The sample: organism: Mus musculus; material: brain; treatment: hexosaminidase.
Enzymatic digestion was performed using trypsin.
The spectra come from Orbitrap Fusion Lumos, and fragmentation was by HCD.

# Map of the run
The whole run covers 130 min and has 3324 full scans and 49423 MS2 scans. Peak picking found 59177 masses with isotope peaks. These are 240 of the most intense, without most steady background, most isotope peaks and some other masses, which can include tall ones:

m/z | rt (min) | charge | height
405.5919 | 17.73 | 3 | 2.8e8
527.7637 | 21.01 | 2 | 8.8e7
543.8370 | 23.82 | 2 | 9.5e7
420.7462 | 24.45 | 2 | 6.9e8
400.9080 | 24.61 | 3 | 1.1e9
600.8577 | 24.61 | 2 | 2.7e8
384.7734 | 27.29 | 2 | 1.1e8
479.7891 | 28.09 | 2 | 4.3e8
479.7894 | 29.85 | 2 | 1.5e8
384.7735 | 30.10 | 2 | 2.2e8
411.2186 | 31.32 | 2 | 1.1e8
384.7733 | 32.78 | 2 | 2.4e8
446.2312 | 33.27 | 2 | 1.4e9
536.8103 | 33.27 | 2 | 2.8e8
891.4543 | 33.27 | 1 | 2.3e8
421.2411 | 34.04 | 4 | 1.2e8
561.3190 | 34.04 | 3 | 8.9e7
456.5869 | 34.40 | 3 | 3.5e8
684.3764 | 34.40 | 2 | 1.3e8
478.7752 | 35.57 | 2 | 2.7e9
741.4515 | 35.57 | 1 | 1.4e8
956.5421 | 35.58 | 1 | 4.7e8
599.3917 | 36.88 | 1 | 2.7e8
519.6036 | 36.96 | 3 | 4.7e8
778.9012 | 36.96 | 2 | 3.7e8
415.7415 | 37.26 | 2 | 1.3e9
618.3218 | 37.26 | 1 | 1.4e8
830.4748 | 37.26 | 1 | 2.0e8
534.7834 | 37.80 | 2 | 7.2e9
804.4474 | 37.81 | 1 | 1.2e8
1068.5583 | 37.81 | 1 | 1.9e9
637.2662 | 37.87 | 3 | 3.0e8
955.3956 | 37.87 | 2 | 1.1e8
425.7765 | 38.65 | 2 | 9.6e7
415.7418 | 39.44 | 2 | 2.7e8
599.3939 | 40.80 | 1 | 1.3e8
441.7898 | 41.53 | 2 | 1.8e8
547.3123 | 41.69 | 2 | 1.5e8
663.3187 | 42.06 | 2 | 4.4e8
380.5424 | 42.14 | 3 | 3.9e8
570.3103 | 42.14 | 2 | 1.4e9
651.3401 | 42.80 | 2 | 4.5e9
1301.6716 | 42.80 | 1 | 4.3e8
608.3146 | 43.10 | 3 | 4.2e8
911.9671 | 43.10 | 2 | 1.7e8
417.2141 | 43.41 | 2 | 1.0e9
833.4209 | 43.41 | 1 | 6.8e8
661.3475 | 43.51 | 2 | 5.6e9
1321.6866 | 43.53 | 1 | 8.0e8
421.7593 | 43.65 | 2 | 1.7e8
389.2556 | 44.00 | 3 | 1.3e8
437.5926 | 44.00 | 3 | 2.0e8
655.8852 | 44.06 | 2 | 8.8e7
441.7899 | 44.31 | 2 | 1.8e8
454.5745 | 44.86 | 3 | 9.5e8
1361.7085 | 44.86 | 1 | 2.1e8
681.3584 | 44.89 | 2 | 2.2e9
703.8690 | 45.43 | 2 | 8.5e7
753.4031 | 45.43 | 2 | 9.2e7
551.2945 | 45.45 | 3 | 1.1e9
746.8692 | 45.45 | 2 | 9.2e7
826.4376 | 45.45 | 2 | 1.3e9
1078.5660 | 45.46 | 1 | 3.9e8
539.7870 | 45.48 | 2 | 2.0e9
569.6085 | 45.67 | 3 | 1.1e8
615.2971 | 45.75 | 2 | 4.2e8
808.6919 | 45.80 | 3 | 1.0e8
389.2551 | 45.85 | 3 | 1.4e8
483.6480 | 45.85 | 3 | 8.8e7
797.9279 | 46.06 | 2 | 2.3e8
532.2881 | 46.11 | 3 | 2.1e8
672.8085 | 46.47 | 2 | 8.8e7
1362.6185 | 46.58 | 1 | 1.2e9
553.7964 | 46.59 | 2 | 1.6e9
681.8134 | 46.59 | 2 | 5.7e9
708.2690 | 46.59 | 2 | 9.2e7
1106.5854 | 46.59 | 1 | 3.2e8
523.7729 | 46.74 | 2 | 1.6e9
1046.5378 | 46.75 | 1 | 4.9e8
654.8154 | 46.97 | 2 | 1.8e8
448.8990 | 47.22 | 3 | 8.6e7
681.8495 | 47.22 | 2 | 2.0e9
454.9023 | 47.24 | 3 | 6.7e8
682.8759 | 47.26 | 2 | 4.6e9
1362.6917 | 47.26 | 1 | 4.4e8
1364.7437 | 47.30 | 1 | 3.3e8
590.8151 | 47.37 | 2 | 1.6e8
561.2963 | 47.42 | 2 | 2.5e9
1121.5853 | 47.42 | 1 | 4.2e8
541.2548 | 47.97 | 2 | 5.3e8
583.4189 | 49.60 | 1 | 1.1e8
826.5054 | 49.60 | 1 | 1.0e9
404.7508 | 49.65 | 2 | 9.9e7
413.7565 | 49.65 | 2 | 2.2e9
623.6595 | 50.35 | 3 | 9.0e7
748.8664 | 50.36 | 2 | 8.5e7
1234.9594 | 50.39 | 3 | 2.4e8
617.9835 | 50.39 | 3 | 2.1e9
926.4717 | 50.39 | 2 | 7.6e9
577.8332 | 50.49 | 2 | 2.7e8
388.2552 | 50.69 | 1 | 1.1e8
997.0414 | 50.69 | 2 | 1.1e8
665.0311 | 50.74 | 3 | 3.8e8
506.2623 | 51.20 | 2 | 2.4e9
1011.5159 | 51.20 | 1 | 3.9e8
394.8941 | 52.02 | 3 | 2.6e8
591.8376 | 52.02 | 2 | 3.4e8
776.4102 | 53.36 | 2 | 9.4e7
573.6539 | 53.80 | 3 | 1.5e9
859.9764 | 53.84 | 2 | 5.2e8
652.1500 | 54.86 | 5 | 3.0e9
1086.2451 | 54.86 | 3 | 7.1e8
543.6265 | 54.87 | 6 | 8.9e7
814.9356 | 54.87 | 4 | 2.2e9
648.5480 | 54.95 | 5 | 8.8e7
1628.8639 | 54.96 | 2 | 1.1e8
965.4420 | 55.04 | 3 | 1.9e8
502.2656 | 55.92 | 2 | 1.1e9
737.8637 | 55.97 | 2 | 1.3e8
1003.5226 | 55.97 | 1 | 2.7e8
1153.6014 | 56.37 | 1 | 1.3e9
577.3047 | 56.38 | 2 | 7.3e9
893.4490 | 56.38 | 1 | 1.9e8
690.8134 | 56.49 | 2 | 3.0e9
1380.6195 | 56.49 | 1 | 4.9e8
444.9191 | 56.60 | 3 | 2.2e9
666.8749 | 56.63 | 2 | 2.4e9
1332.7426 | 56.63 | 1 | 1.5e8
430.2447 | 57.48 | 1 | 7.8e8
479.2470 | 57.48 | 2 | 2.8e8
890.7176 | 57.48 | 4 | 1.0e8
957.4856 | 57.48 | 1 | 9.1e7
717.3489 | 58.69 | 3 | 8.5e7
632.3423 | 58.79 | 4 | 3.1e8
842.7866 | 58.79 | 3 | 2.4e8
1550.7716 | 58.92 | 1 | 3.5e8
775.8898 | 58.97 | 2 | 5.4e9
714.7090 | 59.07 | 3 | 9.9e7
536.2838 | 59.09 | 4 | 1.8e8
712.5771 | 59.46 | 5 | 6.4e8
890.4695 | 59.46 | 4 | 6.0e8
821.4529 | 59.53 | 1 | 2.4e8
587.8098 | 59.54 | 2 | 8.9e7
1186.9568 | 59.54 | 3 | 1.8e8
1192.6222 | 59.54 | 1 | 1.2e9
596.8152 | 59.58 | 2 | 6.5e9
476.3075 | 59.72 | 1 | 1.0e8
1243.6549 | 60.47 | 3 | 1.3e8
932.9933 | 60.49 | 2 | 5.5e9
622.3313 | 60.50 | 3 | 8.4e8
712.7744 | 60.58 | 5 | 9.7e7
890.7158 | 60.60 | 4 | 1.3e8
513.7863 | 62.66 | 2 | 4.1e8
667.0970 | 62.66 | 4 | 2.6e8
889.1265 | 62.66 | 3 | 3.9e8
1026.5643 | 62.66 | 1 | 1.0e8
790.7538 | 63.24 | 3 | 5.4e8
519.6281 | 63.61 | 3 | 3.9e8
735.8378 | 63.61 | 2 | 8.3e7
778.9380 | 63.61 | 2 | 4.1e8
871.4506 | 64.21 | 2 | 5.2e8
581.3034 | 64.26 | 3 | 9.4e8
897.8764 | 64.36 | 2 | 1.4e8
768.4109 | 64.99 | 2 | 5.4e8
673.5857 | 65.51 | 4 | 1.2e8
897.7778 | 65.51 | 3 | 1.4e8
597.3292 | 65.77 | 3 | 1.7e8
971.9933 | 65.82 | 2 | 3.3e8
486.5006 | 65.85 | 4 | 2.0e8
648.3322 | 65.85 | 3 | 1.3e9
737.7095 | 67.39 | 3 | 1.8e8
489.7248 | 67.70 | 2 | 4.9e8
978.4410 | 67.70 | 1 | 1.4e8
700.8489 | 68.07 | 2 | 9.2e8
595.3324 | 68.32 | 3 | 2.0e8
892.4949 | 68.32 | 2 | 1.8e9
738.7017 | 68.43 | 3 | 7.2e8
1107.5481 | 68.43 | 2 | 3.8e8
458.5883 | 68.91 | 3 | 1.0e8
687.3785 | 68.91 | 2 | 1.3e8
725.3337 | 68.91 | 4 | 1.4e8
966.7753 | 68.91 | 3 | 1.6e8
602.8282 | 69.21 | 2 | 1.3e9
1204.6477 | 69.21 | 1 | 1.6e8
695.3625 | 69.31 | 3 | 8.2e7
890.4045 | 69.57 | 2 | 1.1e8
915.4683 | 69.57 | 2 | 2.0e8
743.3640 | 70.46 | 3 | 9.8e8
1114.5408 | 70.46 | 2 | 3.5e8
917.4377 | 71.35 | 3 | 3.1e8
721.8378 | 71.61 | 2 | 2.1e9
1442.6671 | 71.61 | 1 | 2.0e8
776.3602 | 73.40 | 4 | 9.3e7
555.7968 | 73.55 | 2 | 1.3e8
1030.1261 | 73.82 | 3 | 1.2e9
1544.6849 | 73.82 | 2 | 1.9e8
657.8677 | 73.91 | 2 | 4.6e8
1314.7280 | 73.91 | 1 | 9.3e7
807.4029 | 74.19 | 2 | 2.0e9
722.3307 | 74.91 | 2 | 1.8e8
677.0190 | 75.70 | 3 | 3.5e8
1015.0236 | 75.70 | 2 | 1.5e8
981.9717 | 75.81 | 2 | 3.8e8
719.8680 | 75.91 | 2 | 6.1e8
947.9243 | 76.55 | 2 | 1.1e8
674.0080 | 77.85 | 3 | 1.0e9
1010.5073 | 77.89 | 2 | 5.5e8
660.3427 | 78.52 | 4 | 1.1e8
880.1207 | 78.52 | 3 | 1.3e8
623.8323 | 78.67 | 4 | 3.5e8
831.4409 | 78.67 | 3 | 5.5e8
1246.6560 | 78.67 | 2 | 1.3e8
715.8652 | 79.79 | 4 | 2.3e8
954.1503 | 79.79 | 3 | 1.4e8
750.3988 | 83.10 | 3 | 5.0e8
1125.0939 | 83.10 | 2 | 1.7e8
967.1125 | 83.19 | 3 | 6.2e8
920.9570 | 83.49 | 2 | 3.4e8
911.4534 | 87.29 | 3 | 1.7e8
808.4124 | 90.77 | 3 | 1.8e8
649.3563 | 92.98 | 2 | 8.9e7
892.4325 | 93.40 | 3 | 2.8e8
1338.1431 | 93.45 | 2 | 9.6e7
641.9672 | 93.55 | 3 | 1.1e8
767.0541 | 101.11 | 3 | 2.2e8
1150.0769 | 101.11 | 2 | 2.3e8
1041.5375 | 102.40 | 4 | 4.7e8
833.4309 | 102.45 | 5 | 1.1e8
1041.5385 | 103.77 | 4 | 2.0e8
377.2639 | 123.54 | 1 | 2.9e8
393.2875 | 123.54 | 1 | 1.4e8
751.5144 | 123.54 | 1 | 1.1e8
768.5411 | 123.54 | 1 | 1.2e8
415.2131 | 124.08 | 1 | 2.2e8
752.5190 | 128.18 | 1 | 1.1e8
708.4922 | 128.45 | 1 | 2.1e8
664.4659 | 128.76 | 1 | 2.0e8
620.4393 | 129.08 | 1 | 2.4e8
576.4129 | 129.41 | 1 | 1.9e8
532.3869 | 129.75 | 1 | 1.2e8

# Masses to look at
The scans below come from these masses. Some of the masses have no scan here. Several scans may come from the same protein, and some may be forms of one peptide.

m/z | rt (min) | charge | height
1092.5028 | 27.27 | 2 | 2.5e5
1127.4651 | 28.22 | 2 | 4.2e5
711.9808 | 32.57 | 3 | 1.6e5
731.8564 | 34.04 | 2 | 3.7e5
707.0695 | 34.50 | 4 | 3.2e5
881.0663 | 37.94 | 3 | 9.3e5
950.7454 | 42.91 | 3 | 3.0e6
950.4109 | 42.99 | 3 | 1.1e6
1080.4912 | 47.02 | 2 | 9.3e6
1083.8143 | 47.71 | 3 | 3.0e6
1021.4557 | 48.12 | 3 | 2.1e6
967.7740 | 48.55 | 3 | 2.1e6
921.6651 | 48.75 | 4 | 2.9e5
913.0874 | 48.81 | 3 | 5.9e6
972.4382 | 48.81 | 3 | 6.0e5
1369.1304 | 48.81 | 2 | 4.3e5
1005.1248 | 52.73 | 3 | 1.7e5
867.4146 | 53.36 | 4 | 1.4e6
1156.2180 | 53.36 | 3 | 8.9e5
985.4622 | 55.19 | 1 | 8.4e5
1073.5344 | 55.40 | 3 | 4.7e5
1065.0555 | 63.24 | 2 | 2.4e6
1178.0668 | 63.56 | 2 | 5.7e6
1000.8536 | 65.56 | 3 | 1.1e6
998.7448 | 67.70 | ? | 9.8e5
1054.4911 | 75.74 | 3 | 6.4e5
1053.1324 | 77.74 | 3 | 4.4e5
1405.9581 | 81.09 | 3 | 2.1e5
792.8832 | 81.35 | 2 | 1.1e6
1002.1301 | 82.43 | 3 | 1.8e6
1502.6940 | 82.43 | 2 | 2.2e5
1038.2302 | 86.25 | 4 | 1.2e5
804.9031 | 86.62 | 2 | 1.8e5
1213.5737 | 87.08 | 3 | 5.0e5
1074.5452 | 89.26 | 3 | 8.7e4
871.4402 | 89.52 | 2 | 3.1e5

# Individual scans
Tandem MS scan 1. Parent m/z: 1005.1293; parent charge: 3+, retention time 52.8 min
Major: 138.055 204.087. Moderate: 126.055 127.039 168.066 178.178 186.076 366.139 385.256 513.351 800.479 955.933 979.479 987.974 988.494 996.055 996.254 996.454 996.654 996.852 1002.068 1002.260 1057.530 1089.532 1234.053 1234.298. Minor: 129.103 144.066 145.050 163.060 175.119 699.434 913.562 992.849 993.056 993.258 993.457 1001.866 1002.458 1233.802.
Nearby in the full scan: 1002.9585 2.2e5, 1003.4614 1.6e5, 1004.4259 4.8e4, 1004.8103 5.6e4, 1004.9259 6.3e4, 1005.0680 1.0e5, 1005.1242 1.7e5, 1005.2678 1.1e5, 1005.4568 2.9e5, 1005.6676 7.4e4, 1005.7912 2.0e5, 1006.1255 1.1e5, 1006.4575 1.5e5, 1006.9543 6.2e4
Match: unknown

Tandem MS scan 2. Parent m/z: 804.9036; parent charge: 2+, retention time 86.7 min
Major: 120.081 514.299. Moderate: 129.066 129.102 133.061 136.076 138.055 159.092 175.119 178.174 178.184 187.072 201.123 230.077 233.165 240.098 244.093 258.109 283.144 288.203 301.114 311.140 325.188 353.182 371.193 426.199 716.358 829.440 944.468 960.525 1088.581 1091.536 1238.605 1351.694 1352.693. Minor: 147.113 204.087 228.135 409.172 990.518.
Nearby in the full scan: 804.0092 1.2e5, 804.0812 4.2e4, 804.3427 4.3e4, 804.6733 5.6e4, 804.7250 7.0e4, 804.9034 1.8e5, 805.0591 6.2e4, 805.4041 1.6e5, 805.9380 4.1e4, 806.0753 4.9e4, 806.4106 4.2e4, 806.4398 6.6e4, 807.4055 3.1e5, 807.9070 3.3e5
Match: EQLFFN[Deamidated]LSDPELR (almost certain, 99%)
Source protein: Neural cell adhesion molecule L1 (L1cam, P11627)
Interpreted peaks: 175.119 -> y1; 288.203 -> y2; 514.299 -> y4; 716.358 -> y6; 829.440 -> y7; 944.468 -> y8; 1091.536 -> y9; 1238.605 -> y10; 1351.694 -> y11; 258.109 -> b2; 371.193 -> b3; 240.098 -> b2-H2O; 353.182 -> b3-H2O; 201.123 -> int. LS; 120.081 -> F immonium; 1352.693 -> y11 13C

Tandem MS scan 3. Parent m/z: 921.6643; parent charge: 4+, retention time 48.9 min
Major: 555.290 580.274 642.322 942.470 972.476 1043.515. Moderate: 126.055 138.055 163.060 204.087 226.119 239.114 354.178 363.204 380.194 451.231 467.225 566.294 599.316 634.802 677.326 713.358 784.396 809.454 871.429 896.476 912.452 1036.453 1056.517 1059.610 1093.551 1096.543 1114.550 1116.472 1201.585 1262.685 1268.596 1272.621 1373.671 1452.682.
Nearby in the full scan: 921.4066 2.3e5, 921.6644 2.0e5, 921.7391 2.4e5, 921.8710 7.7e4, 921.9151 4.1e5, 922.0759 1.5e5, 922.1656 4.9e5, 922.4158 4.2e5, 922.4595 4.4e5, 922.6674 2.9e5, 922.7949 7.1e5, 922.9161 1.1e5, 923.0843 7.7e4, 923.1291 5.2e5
Match: not identified

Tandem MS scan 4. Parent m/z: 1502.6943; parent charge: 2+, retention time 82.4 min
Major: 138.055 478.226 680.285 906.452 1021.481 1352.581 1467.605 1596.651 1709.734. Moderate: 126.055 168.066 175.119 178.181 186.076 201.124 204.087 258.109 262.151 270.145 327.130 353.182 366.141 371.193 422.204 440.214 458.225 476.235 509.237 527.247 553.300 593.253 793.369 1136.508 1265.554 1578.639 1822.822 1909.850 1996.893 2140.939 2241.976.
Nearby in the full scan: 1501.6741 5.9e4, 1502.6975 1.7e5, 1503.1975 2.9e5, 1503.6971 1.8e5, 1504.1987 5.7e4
Match: LSTSSLSSTGSSSLLEDSEDDLLSDSESR (almost certain, 99%)
Source protein: Inositol-trisphosphate 3-kinase A (Itpka, Q8R071)
Interpreted peaks: 175.119 -> y1; 262.151 -> y2; 478.226 -> y4; 593.253 -> y5; 680.285 -> y6; 793.369 -> y7; 906.452 -> y8; 1021.481 -> y9; 1136.508 -> y10; 1265.554 -> y11; 1352.581 -> y12; 1467.605 -> y13; 1596.651 -> y14; 1709.734 -> y15; 1822.822 -> y16; 1909.850 -> y17; 1996.893 -> y18; 2140.939 -> y20; 2241.976 -> y21; 201.124 -> b2; 476.235 -> b5; 1578.639 -> y14-H2O; 371.193 -> b4-H2O; 458.225 -> b5-H2O

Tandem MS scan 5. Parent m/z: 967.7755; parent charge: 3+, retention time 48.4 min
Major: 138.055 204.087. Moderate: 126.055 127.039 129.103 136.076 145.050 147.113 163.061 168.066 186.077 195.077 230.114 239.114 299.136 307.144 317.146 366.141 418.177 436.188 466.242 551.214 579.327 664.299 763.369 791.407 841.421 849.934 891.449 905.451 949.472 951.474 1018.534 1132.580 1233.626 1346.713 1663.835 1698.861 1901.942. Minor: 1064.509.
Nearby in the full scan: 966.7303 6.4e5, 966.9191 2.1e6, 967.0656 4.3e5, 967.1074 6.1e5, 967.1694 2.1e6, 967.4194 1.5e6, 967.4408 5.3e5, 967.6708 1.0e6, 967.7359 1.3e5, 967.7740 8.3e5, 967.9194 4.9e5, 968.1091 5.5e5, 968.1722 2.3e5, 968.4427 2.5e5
Match: THNLTNLNPDLQYR with an N-glycan of about 1200 Da, composition not settled, taking the precursor as the M+2 isotope peak (highly likely, 90%)
Source protein: Neural cell adhesion molecule L1 (L1cam, P11627)
Interpreted peaks: 579.327 -> y4; 791.407 -> y6; 905.451 -> y7; 1018.534 -> y8; 1132.580 -> y9; 1346.713 -> y11; 239.114 -> b2; 466.242 -> b4; 1233.626 -> b11; 138.055 -> HexNAc fragment; 168.066 -> HexNAc-2H2O; 186.077 -> HexNAc-H2O; 204.087 -> HexNAc; 366.141 -> HexHexNAc; 849.934 -> Y0^2+; 951.474 -> Y1^2+; 1698.861 -> Y0; 1901.942 -> Y1; 136.076 -> Y immonium

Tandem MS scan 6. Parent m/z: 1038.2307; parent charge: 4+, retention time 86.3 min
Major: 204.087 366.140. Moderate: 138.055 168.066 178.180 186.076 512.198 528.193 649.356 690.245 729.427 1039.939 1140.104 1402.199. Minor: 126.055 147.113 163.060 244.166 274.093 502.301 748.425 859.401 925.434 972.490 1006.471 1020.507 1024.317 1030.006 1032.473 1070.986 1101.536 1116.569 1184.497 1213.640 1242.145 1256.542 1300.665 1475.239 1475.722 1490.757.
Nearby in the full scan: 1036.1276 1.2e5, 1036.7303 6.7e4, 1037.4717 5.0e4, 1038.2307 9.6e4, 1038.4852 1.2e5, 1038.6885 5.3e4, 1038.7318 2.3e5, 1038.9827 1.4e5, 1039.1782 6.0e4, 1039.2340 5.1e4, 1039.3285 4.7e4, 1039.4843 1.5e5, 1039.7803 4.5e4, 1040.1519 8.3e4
Match: no peptide assigned

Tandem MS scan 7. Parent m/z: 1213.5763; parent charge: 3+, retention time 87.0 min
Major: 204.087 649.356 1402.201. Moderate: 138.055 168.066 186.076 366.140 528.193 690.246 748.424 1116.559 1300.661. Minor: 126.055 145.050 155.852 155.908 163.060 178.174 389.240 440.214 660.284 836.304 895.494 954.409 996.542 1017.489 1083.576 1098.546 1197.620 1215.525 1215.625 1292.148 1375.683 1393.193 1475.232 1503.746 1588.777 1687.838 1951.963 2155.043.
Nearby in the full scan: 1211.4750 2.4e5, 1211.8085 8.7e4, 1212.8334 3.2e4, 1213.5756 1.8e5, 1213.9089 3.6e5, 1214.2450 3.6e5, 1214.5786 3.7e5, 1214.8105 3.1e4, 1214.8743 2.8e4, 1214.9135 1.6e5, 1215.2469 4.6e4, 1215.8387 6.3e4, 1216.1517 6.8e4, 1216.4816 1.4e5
Match: EQTVSDPFLVVSNTSTFVPYEIK carrying about 1038 Da of N-glycan of unsettled composition (highly likely, 90%)
Source protein: a variant or close relative of Neural cell adhesion molecule L1 (L1cam, P11627)
Interpreted peaks: 389.240 -> y3; 649.356 -> y5; 748.424 -> y6; 895.494 -> y7; 996.542 -> y8; 1083.576 -> y9; 660.284 -> b6; 1017.489 -> b9; 1116.559 -> b10; 1215.625 -> b11; 1951.963 -> b18; 440.214 -> b4-H2O; 1098.546 -> b10-H2O; 1197.620 -> b11-H2O; 138.055 -> HexNAc fragment; 168.066 -> HexNAc-2H2O; 186.076 -> HexNAc-H2O; 204.087 -> HexNAc; 366.140 -> HexHexNAc; 528.193 -> Hex2HexNAc; 1300.661 -> Y0^2+; 1402.201 -> Y1^2+; 1475.232 -> Y1+Fuc^2+; 1503.746 -> Y2^2+

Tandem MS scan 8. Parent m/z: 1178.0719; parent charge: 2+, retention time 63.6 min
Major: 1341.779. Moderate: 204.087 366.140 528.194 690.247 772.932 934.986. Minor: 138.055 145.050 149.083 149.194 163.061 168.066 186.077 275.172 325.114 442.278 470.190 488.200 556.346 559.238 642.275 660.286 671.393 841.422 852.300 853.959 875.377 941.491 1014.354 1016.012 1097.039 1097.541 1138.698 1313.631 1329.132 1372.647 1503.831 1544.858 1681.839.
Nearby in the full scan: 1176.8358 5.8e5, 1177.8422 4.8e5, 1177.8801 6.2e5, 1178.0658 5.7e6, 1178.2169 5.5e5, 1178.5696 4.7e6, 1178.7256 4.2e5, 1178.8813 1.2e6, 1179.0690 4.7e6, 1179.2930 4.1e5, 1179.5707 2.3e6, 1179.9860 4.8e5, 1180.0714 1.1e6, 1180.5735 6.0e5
Match: no confident match

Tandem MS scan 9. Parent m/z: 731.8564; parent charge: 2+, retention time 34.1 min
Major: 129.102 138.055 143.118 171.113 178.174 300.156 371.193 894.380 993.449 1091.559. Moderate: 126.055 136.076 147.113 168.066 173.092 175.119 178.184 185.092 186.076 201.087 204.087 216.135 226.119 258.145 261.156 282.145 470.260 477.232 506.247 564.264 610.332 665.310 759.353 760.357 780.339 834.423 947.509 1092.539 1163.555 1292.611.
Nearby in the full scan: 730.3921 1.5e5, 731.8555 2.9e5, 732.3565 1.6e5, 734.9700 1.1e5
Match: AVEAVVNDTSSENK (almost certain, 99%)
Source protein: HEAT repeat-containing protein 5B (Heatr5b, Q8C547)
Interpreted peaks: 147.113 -> y1; 261.156 -> y2; 477.232 -> y4; 564.264 -> y5; 665.310 -> y6; 780.339 -> y7; 894.380 -> y8; 993.449 -> y9; 1163.555 -> y11; 171.113 -> b2; 300.156 -> b3; 371.193 -> b4; 470.260 -> b5; 129.102 -> y1-H2O; 282.145 -> b3-H2O; 143.118 -> a2; 173.092 -> int. EA-CO; 201.087 -> int. EA

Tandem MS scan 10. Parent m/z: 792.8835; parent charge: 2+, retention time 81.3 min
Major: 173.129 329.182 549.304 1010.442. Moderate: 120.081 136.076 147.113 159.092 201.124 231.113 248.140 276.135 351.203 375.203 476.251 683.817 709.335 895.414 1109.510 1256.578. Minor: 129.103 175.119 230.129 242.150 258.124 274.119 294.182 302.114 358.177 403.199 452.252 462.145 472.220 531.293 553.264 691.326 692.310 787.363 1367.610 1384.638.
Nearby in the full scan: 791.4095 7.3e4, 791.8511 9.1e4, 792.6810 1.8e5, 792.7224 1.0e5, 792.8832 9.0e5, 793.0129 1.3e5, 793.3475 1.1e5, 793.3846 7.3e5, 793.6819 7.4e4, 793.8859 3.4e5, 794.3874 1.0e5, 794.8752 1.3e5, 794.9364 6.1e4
Match: SIQFVDWC[Carbamidomethyl]PTGFK (more likely than not, 75%); alternatively SLQFVDWC[Carbamidomethyl]PTGFK (less likely, 25%)
Source protein: Tubulin alpha-1B chain (Tuba1b, P05213) (or a close relative)
Interpreted peaks (top candidate): 147.113 -> y1; 294.182 -> y2; 351.203 -> y3; 452.252 -> y4; 549.304 -> y5; 709.335 -> y6; 895.414 -> y7; 1010.442 -> y8; 1109.510 -> y9; 1256.578 -> y10; 1384.638 -> y11; 201.124 -> b2; 329.182 -> b3; 476.251 -> b4; 129.103 -> y1-H2O; 531.293 -> y5-H2O; 691.326 -> y6-H2O; 692.310 -> y6-NH3; 1367.610 -> y11-NH3; 683.817 -> y11-H2O^2+; 173.129 -> a2; 242.150 -> int. IQ; 248.140 -> int. QF-CO; 274.119 -> int. DW-CO; 276.135 -> int. QF; 302.114 -> int. DW; 375.203 -> int. QFV; 403.199 -> int. PTGF; 462.145 -> int. DWC[Carbamidomethyl]; 120.081 -> F immonium; 159.092 -> W immonium

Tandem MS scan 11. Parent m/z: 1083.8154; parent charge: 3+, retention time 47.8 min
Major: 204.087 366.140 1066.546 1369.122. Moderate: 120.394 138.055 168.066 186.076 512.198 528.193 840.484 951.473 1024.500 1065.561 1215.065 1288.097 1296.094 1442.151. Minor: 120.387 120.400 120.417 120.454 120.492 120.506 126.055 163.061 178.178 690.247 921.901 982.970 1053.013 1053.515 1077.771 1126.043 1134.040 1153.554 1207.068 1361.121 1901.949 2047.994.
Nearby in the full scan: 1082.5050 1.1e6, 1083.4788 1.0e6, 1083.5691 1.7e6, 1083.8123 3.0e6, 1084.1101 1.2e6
Match: unidentified

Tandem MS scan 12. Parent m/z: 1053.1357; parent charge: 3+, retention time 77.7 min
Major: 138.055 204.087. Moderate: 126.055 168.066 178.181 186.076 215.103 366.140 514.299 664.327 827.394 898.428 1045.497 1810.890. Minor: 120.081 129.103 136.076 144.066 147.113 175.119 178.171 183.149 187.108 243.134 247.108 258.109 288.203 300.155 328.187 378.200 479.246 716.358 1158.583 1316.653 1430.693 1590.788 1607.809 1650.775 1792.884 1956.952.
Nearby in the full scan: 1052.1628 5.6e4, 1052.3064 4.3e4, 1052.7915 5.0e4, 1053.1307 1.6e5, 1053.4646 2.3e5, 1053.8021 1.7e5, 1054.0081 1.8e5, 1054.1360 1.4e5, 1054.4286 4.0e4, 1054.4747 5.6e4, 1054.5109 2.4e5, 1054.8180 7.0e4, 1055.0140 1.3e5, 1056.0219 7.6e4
Match: EQLFFNLSDPELR, glycosylated (about 1550 Da of glycan, composition uncertain) (highly likely, 90%)
Source protein: Neural cell adhesion molecule L1 (L1cam, P11627)
Interpreted peaks: 175.119 -> y1; 288.203 -> y2; 514.299 -> y4; 716.358 -> y6; 258.109 -> b2; 138.055 -> HexNAc fragment; 144.066 -> HexNAc fragment; 168.066 -> HexNAc-2H2O; 186.076 -> HexNAc-H2O; 204.087 -> HexNAc; 366.140 -> HexHexNAc; 1607.809 -> Y0; 1810.890 -> Y1; 1956.952 -> Y1+Fuc; 243.134 -> int. EL; 120.081 -> F immonium

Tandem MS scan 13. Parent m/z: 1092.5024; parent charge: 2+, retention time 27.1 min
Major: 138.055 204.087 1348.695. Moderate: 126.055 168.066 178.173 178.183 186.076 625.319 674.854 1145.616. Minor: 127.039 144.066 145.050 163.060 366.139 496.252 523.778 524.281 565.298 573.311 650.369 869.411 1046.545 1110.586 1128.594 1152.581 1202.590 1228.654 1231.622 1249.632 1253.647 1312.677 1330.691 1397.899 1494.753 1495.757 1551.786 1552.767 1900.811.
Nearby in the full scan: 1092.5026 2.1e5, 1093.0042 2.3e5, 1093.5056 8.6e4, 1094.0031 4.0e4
Match: VPGN[Glycan:HexNAc2Hex3Fuc1]QTSTTLK (highly likely, 90%)
Source protein: Neural cell adhesion molecule L1 (L1cam, P11627)
Interpreted peaks: 650.369 -> y6; 1046.545 -> y10; 523.778 -> y10^2+; 496.252 -> b5; 869.411 -> b9-NH3; 138.055 -> HexNAc fragment; 144.066 -> HexNAc fragment; 168.066 -> HexNAc-2H2O; 186.076 -> HexNAc-H2O; 204.087 -> HexNAc; 366.139 -> HexHexNAc; 573.311 -> Y0^2+; 674.854 -> Y1^2+; 1145.616 -> Y0; 1348.695 -> Y1; 1494.753 -> Y1+Fuc; 1551.786 -> Y2; 1495.757 -> Y1+Fuc 13C

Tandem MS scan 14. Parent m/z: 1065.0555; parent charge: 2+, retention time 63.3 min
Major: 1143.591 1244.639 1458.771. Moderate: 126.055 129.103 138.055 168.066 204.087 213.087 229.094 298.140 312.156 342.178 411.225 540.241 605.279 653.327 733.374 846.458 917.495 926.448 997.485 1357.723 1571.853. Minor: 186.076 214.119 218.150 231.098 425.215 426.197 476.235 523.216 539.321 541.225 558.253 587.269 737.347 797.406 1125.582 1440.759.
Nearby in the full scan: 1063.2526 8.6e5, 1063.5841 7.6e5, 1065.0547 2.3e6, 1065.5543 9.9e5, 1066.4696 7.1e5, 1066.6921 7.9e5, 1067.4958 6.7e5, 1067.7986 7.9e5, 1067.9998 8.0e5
Match: VNDDIIVNWVNETLREAK with an M+1 precursor (more likely than not, 75%); alternatively VN[Deamidated]DDIIVNWVNETLREAK (less likely, 5%)
Source protein: Plastin-2 (LCP1, P13796, Homo sapiens)
Interpreted peaks (top candidate): 218.150 -> y2; 1458.771 -> y12; 1571.853 -> y13; 214.119 -> b2; 129.103 -> y1-H2O; 1440.759 -> y12-H2O

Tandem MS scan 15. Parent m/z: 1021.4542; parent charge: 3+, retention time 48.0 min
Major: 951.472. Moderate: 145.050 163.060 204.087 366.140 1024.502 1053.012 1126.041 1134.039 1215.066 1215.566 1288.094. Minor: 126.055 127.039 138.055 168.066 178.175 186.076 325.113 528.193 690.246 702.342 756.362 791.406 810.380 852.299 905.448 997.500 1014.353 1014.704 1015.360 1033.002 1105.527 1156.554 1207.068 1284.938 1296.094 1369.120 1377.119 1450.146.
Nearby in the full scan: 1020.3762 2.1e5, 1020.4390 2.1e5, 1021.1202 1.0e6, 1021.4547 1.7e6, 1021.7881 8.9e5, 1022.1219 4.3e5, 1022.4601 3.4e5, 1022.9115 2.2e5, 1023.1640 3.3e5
Match: no peptide assigned

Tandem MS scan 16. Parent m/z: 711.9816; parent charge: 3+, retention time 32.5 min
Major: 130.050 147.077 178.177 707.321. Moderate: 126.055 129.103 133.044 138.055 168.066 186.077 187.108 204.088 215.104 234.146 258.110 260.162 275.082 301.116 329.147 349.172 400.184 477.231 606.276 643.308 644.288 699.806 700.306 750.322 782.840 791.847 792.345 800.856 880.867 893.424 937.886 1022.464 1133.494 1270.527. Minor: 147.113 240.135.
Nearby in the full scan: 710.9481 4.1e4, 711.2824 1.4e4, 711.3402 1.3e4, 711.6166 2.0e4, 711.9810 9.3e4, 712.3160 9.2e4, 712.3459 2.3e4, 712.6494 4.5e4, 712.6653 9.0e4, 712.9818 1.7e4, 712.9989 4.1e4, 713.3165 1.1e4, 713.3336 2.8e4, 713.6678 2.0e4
Match: KQEEQMETEHQTTC[Carbamidomethyl]NLQ (almost certain, 99%)
Source protein: Isoform 2 of PC4 and SFRS1-interacting protein (Psip1, Q99JF8-2) (or a close relative)
Interpreted peaks: 147.077 -> y1; 260.162 -> y2; 643.308 -> b5; 1133.494 -> b9; 1270.527 -> b10; 699.806 -> b11^2+; 750.322 -> b12^2+; 800.856 -> b13^2+; 880.867 -> b14^2+; 937.886 -> b15^2+; 130.050 -> y1-NH3; 240.135 -> b2-NH3; 791.847 -> b13-H2O^2+; 792.345 -> b13-NH3^2+; 258.110 -> int. QE; 275.082 -> int. C[Carbamidomethyl]N; 133.044 -> C(cam) immonium; 700.306 -> b11^2+ 13C
Probable co-eluting peptide: VDNALQSGNSQESVTEQDSK/3 at m/z 712.66, with 147.113 -> y1; 215.104 -> b2; 234.146 -> y2; 329.147 -> b3; 349.172 -> y3; 400.184 -> b4; 477.231 -> y4; 606.276 -> y5; 707.321 -> y6; 893.424 -> y8; 1022.464 -> y9

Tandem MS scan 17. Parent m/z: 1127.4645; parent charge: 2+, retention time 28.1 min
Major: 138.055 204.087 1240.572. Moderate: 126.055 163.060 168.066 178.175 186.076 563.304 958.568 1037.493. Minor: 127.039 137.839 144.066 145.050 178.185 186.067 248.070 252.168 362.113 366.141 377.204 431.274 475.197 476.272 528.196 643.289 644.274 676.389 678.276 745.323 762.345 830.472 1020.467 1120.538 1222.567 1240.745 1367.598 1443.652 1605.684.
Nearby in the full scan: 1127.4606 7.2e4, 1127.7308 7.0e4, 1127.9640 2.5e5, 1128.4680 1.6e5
Match: SC[Carbamidomethyl]N[Glycan:HexNAc2Hex5]ISVTEK (highly likely, 90%)
Source protein: Embigin (Emb, P21995)
Interpreted peaks: 377.204 -> y3; 476.272 -> y4; 563.304 -> y5; 676.389 -> y6; 248.070 -> b2; 362.113 -> b3; 475.197 -> b4; 762.345 -> b7; 643.289 -> b6-H2O; 644.274 -> b6-NH3; 745.323 -> b7-NH3; 138.055 -> HexNAc fragment; 144.066 -> HexNAc fragment; 168.066 -> HexNAc-2H2O; 186.076 -> HexNAc-H2O; 204.087 -> HexNAc; 366.141 -> HexHexNAc; 528.196 -> Hex2HexNAc; 1037.493 -> Y0; 1240.572 -> Y1; 1443.652 -> Y2

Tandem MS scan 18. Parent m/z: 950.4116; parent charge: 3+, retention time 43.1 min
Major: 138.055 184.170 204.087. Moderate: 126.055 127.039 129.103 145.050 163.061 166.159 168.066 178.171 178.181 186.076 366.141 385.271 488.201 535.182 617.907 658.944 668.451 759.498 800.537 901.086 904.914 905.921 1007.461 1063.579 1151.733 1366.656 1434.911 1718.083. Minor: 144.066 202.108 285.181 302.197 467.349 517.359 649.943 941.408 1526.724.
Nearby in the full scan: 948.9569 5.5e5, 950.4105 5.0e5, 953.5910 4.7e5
Match: no confident match

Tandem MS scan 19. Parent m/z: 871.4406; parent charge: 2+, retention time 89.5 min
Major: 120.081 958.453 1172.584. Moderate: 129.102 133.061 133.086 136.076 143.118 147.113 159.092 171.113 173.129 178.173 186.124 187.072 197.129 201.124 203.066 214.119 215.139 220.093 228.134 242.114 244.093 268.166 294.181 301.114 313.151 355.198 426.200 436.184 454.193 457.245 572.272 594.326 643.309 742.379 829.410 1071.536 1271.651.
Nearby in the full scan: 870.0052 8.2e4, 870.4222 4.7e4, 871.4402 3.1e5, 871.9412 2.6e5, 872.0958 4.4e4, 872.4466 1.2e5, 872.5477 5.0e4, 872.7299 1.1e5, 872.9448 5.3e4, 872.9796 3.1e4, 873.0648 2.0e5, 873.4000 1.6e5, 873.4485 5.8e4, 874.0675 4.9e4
Match: GLGENVTIESVADYFK (almost certain, 99%)
Source protein: RNA-binding protein FUS (Fus, P56959)
Interpreted peaks: 147.113 -> y1; 294.181 -> y2; 457.245 -> y3; 572.272 -> y4; 643.309 -> y5; 742.379 -> y6; 829.410 -> y7; 958.453 -> y8; 1071.536 -> y9; 1172.584 -> y10; 1271.651 -> y11; 171.113 -> b2; 228.134 -> b3; 129.102 -> y1-H2O; 454.193 -> b5-NH3; 143.118 -> a2; 173.129 -> int. VT-CO; 186.124 -> int. NV-CO; 187.072 -> int. GE; 197.129 -> int. TI-H2O; 201.124 -> int. VT; 214.119 -> int. NV; 215.139 -> int. TI; 244.093 -> int. EN; 301.114 -> int. GEN; 120.081 -> F immonium; 136.076 -> Y immonium

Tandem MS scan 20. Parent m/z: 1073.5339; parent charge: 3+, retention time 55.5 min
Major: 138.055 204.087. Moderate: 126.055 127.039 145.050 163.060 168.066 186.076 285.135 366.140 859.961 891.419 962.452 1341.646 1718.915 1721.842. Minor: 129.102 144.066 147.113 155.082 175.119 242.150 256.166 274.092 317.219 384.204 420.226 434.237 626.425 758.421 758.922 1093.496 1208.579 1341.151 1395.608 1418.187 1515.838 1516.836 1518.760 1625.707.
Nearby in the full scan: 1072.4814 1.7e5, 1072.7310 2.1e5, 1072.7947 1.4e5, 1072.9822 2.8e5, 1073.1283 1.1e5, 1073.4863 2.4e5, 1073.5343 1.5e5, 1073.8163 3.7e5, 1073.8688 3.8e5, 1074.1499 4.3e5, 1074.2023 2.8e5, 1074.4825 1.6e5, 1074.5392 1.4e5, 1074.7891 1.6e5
Match: AALQPGPPAPVTVTGHVTESSC[Carbamidomethyl]VAPSGTDATSR (highly likely, 90%)
Source protein: Contactin-associated protein-like 4 (Cntnap4, Q99P47)
Interpreted peaks: 175.119 -> y1; 434.237 -> y4; 891.419 -> y9; 962.452 -> y10; 1395.608 -> y14; 1625.707 -> y16; 1208.579 -> y24^2+; 1341.151 -> y27^2+; 1418.187 -> y29^2+; 256.166 -> b3; 1341.646 -> y27^2+ 13C

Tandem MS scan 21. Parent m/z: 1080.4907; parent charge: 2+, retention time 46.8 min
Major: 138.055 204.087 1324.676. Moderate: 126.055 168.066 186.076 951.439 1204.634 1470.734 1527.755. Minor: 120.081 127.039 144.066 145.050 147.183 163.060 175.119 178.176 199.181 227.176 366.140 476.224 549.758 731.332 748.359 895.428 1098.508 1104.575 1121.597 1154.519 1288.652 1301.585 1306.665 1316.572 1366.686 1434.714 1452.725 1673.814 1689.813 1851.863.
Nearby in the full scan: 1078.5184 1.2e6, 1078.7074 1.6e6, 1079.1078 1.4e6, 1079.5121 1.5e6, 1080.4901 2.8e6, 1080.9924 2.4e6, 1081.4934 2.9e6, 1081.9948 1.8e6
Match: LLFPTN[Glycan:HexNAc2Hex3Fuc1]SSSR (highly likely, 90%)
Source protein: Neural cell adhesion molecule L1 (L1cam, P11627)
Interpreted peaks: 175.119 -> y1; 748.359 -> y7; 895.428 -> y8; 227.176 -> b2; 731.332 -> y7-NH3; 199.181 -> a2; 138.055 -> HexNAc fragment; 144.066 -> HexNAc fragment; 168.066 -> HexNAc-2H2O; 186.076 -> HexNAc-H2O; 204.087 -> HexNAc; 366.140 -> HexHexNAc; 1121.597 -> Y0; 1324.676 -> Y1; 1470.734 -> Y1+Fuc; 1527.755 -> Y2; 1673.814 -> Y2+Fuc; 1689.813 -> Y3; 1851.863 -> Y4; 120.081 -> F immonium

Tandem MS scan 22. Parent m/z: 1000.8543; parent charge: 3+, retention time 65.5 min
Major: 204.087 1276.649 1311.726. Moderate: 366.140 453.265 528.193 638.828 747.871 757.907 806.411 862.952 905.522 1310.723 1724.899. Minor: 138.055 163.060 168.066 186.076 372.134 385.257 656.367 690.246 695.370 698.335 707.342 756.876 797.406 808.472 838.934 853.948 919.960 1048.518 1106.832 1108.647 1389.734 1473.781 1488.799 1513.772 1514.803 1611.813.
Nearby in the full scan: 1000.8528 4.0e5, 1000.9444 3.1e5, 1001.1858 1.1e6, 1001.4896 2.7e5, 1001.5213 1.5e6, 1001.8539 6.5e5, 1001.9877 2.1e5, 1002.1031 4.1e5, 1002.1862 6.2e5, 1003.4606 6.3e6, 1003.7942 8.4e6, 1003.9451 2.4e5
Match: ETVKPVEVEEGESVVLPC[Carbamidomethyl]NPPPSAAPLR (highly likely, 90%)
Source protein: a variant or close relative of Neural cell adhesion molecule L1 (L1cam, P11627)
Interpreted peaks: 385.257 -> y3; 808.472 -> y8; 905.522 -> y9; 453.265 -> y9^2+; 1276.649 -> y12; 638.828 -> y12^2+; 1389.734 -> y13; 695.370 -> y13^2+; 1488.799 -> y14; 707.342 -> b13^2+; 756.876 -> b14^2+; 1611.813 -> b15; 806.411 -> b15^2+; 1724.899 -> b16; 862.952 -> b16^2+; 1048.518 -> b19^2+; 698.335 -> b13-H2O^2+; 747.871 -> b14-H2O^2+; 797.406 -> b15-H2O^2+; 853.948 -> b16-H2O^2+; 372.134 -> int. PC[Carbamidomethyl]N

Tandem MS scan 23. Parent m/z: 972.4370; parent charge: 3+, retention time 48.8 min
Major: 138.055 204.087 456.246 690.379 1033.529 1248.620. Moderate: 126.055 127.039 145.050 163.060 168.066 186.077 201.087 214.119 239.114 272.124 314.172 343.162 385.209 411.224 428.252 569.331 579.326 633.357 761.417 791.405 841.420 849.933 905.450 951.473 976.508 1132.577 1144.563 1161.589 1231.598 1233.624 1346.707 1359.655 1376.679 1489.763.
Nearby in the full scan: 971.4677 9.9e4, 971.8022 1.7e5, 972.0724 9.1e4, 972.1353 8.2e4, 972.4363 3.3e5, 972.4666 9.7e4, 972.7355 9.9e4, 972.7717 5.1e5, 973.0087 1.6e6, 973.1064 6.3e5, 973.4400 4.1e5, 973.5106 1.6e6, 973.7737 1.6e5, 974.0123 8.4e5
Match: THN[Glycan:HexNAc2Hex5]LTNLNPDLQYR (highly likely, 90%)
Source protein: Neural cell adhesion molecule L1 (L1cam, P11627)
Interpreted peaks: 579.326 -> y4; 791.405 -> y6; 905.450 -> y7; 1132.577 -> y9; 1346.707 -> y11; 239.114 -> b2; 1233.624 -> b11; 138.055 -> HexNAc fragment; 168.066 -> HexNAc-2H2O; 186.077 -> HexNAc-H2O; 204.087 -> HexNAc; 849.933 -> Y0^2+; 951.473 -> Y1^2+

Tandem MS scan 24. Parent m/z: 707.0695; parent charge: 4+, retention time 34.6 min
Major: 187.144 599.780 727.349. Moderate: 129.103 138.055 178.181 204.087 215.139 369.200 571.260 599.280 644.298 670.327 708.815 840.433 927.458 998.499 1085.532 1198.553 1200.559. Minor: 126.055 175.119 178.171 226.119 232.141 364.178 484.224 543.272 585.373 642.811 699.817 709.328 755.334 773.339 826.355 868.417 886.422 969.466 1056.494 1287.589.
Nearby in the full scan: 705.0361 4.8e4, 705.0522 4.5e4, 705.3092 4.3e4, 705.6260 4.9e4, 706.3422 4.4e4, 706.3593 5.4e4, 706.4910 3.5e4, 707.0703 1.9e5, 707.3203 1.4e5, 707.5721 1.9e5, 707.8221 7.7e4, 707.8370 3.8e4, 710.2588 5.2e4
Match: TITSAHSTSTSTSM[Oxidation]ESDSASLGVSDHGR (almost certain, 99%)
Source protein: Brefeldin A-inhibited guanine nucleotide-exchange protein 3 (Arfgef3, Q3UGY8)
Interpreted peaks: 175.119 -> y1; 232.141 -> y2; 369.200 -> y3; 484.224 -> y4; 571.260 -> y5; 670.327 -> y6; 727.349 -> y7; 364.178 -> y7^2+; 840.433 -> y8; 927.458 -> y9; 998.499 -> y10; 1085.532 -> y11; 543.272 -> y11^2+; 1200.559 -> y12; 1287.589 -> y13; 644.298 -> y13^2+; 708.815 -> y14^2+; 215.139 -> b2; 886.422 -> b9; 699.817 -> y14-H2O^2+; 773.339 -> y15-H2O^2+; 868.417 -> b9-H2O; 969.466 -> b10-H2O; 1056.494 -> b11-H2O; 187.144 -> a2

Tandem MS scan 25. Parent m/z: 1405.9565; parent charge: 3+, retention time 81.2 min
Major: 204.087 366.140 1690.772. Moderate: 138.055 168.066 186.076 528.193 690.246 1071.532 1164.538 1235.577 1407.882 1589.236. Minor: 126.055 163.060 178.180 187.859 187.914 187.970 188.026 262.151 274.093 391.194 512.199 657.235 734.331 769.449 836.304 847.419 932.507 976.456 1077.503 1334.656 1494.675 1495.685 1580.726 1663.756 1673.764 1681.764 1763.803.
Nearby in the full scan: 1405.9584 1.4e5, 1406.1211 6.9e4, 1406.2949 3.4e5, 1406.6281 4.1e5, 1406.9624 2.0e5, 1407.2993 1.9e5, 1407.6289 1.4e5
Match: LVIQSLDYSDQGNYSC[Carbamidomethyl]VASTELDEVESR with an N-glycan of about 1038 Da, composition not settled (highly likely, 90%)
Source protein: Neural cell adhesion molecule L1 (L1cam, P11627)
Interpreted peaks: 262.151 -> y2; 391.194 -> y3; 734.331 -> y6; 847.419 -> y7; 976.456 -> y8; 1077.503 -> y9; 1164.538 -> y10; 1235.577 -> y11; 1334.656 -> y12; 1494.675 -> y13; 769.449 -> b7; 932.507 -> b8; 138.055 -> HexNAc fragment; 168.066 -> HexNAc-2H2O; 186.076 -> HexNAc-H2O; 204.087 -> HexNAc; 366.140 -> HexHexNAc; 512.199 -> HexHexNAcFuc; 528.193 -> Hex2HexNAc; 1589.236 -> Y0^2+; 1690.772 -> Y1^2+; 1763.803 -> Y1+Fuc^2+; 1495.685 -> y13 13C

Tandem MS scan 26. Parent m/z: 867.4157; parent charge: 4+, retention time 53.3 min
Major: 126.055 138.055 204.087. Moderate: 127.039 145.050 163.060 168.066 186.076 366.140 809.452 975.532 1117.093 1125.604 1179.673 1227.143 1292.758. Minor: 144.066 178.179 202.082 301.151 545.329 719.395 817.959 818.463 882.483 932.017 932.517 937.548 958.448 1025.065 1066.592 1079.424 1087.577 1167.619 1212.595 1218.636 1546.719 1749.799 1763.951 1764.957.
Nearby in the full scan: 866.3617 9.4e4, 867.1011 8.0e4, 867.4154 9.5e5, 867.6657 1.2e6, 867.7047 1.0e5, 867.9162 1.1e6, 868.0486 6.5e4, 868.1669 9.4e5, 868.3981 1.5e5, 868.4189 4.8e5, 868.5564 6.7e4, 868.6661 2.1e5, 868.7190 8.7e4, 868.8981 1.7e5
Match: SN[Glycan:HexNAc2Hex5]VSVEENVILEKPSHVELK (highly likely, 90%)
Source protein: Embigin (Emb, P21995)
Interpreted peaks: 809.452 -> y7; 937.548 -> y8; 1066.592 -> y9; 1179.673 -> y10; 1292.758 -> y11; 817.959 -> y14^2+; 1763.951 -> y15; 882.483 -> y15^2+; 932.017 -> y16^2+; 975.532 -> y17^2+; 1025.065 -> y18^2+; 202.082 -> b2; 301.151 -> b3; 958.448 -> b9; 138.055 -> HexNAc fragment; 144.066 -> HexNAc fragment; 168.066 -> HexNAc-2H2O; 186.076 -> HexNAc-H2O; 204.087 -> HexNAc; 366.140 -> HexHexNAc; 1125.604 -> Y0^2+; 1227.143 -> Y1^2+; 818.463 -> y14^2+ 13C; 932.517 -> y16^2+ 13C; 1764.957 -> y15 13C

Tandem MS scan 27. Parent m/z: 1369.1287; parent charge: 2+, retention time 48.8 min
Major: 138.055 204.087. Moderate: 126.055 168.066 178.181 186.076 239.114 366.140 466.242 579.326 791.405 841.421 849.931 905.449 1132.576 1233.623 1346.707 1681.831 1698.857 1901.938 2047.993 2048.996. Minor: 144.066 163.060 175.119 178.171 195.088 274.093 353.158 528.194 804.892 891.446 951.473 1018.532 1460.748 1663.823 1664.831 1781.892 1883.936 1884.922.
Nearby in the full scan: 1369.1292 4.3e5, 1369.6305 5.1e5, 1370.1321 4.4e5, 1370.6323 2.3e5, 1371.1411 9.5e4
Match: THNLTNLNPDLQYR plus an N-glycan near 1038 Da; its composition is open (highly likely, 90%)
Source protein: Neural cell adhesion molecule L1 (L1cam, P11627)
Interpreted peaks: 175.119 -> y1; 579.326 -> y4; 791.405 -> y6; 905.449 -> y7; 1018.532 -> y8; 1132.576 -> y9; 1346.707 -> y11; 1460.748 -> y12; 239.114 -> b2; 353.158 -> b3; 466.242 -> b4; 1233.623 -> b11; 138.055 -> HexNAc fragment; 144.066 -> HexNAc fragment; 168.066 -> HexNAc-2H2O; 186.076 -> HexNAc-H2O; 204.087 -> HexNAc; 366.140 -> HexHexNAc; 528.194 -> Hex2HexNAc; 849.931 -> Y0^2+; 951.473 -> Y1^2+; 1698.857 -> Y0; 1901.938 -> Y1; 2047.993 -> Y1+Fuc; 2048.996 -> Y1+Fuc 13C

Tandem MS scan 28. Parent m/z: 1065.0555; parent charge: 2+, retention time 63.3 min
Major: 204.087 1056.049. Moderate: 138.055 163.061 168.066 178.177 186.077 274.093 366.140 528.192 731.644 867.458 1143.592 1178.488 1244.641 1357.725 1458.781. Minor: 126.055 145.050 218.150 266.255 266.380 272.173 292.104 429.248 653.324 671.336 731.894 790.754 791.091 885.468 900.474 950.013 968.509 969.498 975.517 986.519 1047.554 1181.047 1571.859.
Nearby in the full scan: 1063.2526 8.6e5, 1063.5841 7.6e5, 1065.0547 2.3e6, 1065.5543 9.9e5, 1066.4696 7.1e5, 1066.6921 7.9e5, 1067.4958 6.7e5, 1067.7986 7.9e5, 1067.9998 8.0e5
Match: VN[Deamidated]DDIIVNWVNETLREAK (less likely, 30%)
Source protein: Plastin-2 (LCP1, P13796, Homo sapiens), if the peptide is right
Interpreted peaks: 218.150 -> y2; 1458.781 -> y12; 1571.859 -> y13; 900.474 -> y15^2+; 671.336 -> b6; 653.324 -> b6-H2O; 1056.049 -> parent-H2O^2+

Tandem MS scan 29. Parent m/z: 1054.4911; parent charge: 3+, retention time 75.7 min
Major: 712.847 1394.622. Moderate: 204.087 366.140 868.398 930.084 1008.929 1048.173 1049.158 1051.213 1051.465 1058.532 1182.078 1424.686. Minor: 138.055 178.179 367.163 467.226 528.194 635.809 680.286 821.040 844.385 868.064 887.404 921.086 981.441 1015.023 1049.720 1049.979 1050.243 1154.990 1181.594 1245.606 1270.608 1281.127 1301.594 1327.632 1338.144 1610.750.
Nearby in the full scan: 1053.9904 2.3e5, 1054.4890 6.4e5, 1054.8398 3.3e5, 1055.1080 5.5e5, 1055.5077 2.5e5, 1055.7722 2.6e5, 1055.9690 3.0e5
Match: unidentified

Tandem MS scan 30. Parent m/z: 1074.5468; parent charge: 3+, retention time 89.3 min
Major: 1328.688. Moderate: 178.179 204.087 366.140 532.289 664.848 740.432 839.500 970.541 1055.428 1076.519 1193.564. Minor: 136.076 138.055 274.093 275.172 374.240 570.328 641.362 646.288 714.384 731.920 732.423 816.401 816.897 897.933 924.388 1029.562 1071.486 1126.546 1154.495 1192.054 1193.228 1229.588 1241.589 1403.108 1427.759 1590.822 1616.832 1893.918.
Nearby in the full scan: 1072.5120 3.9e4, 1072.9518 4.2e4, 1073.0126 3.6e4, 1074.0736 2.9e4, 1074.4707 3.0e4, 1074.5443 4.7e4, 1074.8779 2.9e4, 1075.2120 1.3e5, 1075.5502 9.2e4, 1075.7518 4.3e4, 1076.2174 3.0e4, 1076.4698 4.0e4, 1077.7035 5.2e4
Match: NITQIAVVMGSC[Carbamidomethyl]TAGGAYVPAMADENIIVQK (highly likely, 90%)
Source protein: Methylcrotonoyl-CoA carboxylase beta chain, mitochondrial (Mccc2, Q3ULD5)
Interpreted peaks: 275.172 -> y2; 374.240 -> y3; 1029.562 -> y9; 1328.688 -> y12; 664.848 -> y12^2+; 1427.759 -> y13; 714.384 -> y13^2+; 1590.822 -> y14; 1126.546 -> y22^2+; 1192.054 -> y23^2+; 1241.589 -> y24^2+; 570.328 -> b5; 641.362 -> b6; 740.432 -> b7; 839.500 -> b8; 970.541 -> b9; 1893.918 -> b19; 136.076 -> Y immonium

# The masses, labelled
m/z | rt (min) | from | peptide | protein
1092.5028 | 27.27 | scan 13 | VPGN[Glycan:HexNAc2Hex3Fuc1]QTSTTLK | L1cam
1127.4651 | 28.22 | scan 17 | SC[Carbamidomethyl]N[Glycan:HexNAc2Hex5]ISVTEK | Emb
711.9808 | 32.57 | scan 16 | KQEEQMETEHQTTC[Carbamidomethyl]NLQ | Psip1 (or a close relative)
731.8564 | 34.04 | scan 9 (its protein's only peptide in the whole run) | AVEAVVNDTSSENK | Heatr5b (rests on one peptide)
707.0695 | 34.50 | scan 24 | TITSAHSTSTSTSM[Oxidation]ESDSASLGVSDHGR | Arfgef3
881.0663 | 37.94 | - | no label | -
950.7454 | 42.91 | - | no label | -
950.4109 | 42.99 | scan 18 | no label | -
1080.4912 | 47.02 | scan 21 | LLFPTN[Glycan:HexNAc2Hex3Fuc1]SSSR | L1cam
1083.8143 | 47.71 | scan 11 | no label | -
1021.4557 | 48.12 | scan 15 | no label | -
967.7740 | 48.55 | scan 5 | THNLTNLNPDLQYR plus an N-glycan near 1200 Da; its composition is open, taking the precursor as the M+2 isotope peak | L1cam
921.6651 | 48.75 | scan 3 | no label | -
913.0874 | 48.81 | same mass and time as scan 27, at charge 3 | THNLTNLNPDLQYR with an N-glycan of about 1038 Da, composition not settled | L1cam
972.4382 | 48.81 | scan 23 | THN[Glycan:HexNAc2Hex5]LTNLNPDLQYR | L1cam
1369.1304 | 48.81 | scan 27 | THNLTNLNPDLQYR carrying about 1038 Da of N-glycan of unsettled composition | L1cam
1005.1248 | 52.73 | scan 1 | no label | -
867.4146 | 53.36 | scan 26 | SN[Glycan:HexNAc2Hex5]VSVEENVILEKPSHVELK | Emb
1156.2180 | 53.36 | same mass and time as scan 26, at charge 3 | SN[Glycan:HexNAc2Hex5]VSVEENVILEKPSHVELK | Emb
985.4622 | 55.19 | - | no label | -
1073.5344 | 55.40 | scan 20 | AALQPGPPAPVTVTGHVTESSC[Carbamidomethyl]VAPSGTDATSR | Cntnap4
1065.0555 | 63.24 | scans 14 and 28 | VNDDIIVNWVNETLREAK with an M+1 precursor (uncertain) | LCP1
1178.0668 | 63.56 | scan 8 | no label | -
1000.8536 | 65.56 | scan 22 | ETVKPVEVEEGESVVLPC[Carbamidomethyl]NPPPSAAPLR | a variant or close relative of L1cam
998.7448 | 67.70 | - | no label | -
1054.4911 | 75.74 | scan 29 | no label | -
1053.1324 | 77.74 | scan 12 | EQLFFNLSDPELR plus an N-glycan near 1550 Da; its composition is open | L1cam
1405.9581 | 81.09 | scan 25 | LVIQSLDYSDQGNYSC[Carbamidomethyl]VASTELDEVESR with an N-glycan of about 1038 Da, composition not settled | L1cam
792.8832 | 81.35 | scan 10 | SIQFVDWC[Carbamidomethyl]PTGFK (I or L uncertain) | Tuba1b (or a close relative)
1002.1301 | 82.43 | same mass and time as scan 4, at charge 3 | LSTSSLSSTGSSSLLEDSEDDLLSDSESR | Itpka
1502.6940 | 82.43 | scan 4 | LSTSSLSSTGSSSLLEDSEDDLLSDSESR | Itpka
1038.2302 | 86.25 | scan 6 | no label | -
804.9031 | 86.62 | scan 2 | EQLFFN[Deamidated]LSDPELR | L1cam
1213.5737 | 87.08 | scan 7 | EQTVSDPFLVVSNTSTFVPYEIK plus an N-glycan near 1038 Da; its composition is open | a variant or close relative of L1cam
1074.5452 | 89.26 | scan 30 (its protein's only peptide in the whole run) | NITQIAVVMGSC[Carbamidomethyl]TAGGAYVPAMADENIIVQK | Mccc2 (rests on one peptide)
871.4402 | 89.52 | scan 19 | GLGENVTIESVADYFK | Fus

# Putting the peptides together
- Scans 2, 5, 7, 12, 13, 21, 22, 23, 25 and 27: 7 peptides of Neural cell adhesion molecule L1 (L1cam, P11627) or of its close relatives.
- Scans 17 and 26: 2 peptides of Embigin (Emb, P21995). These scans cover residues 60-88 of its 330 residues.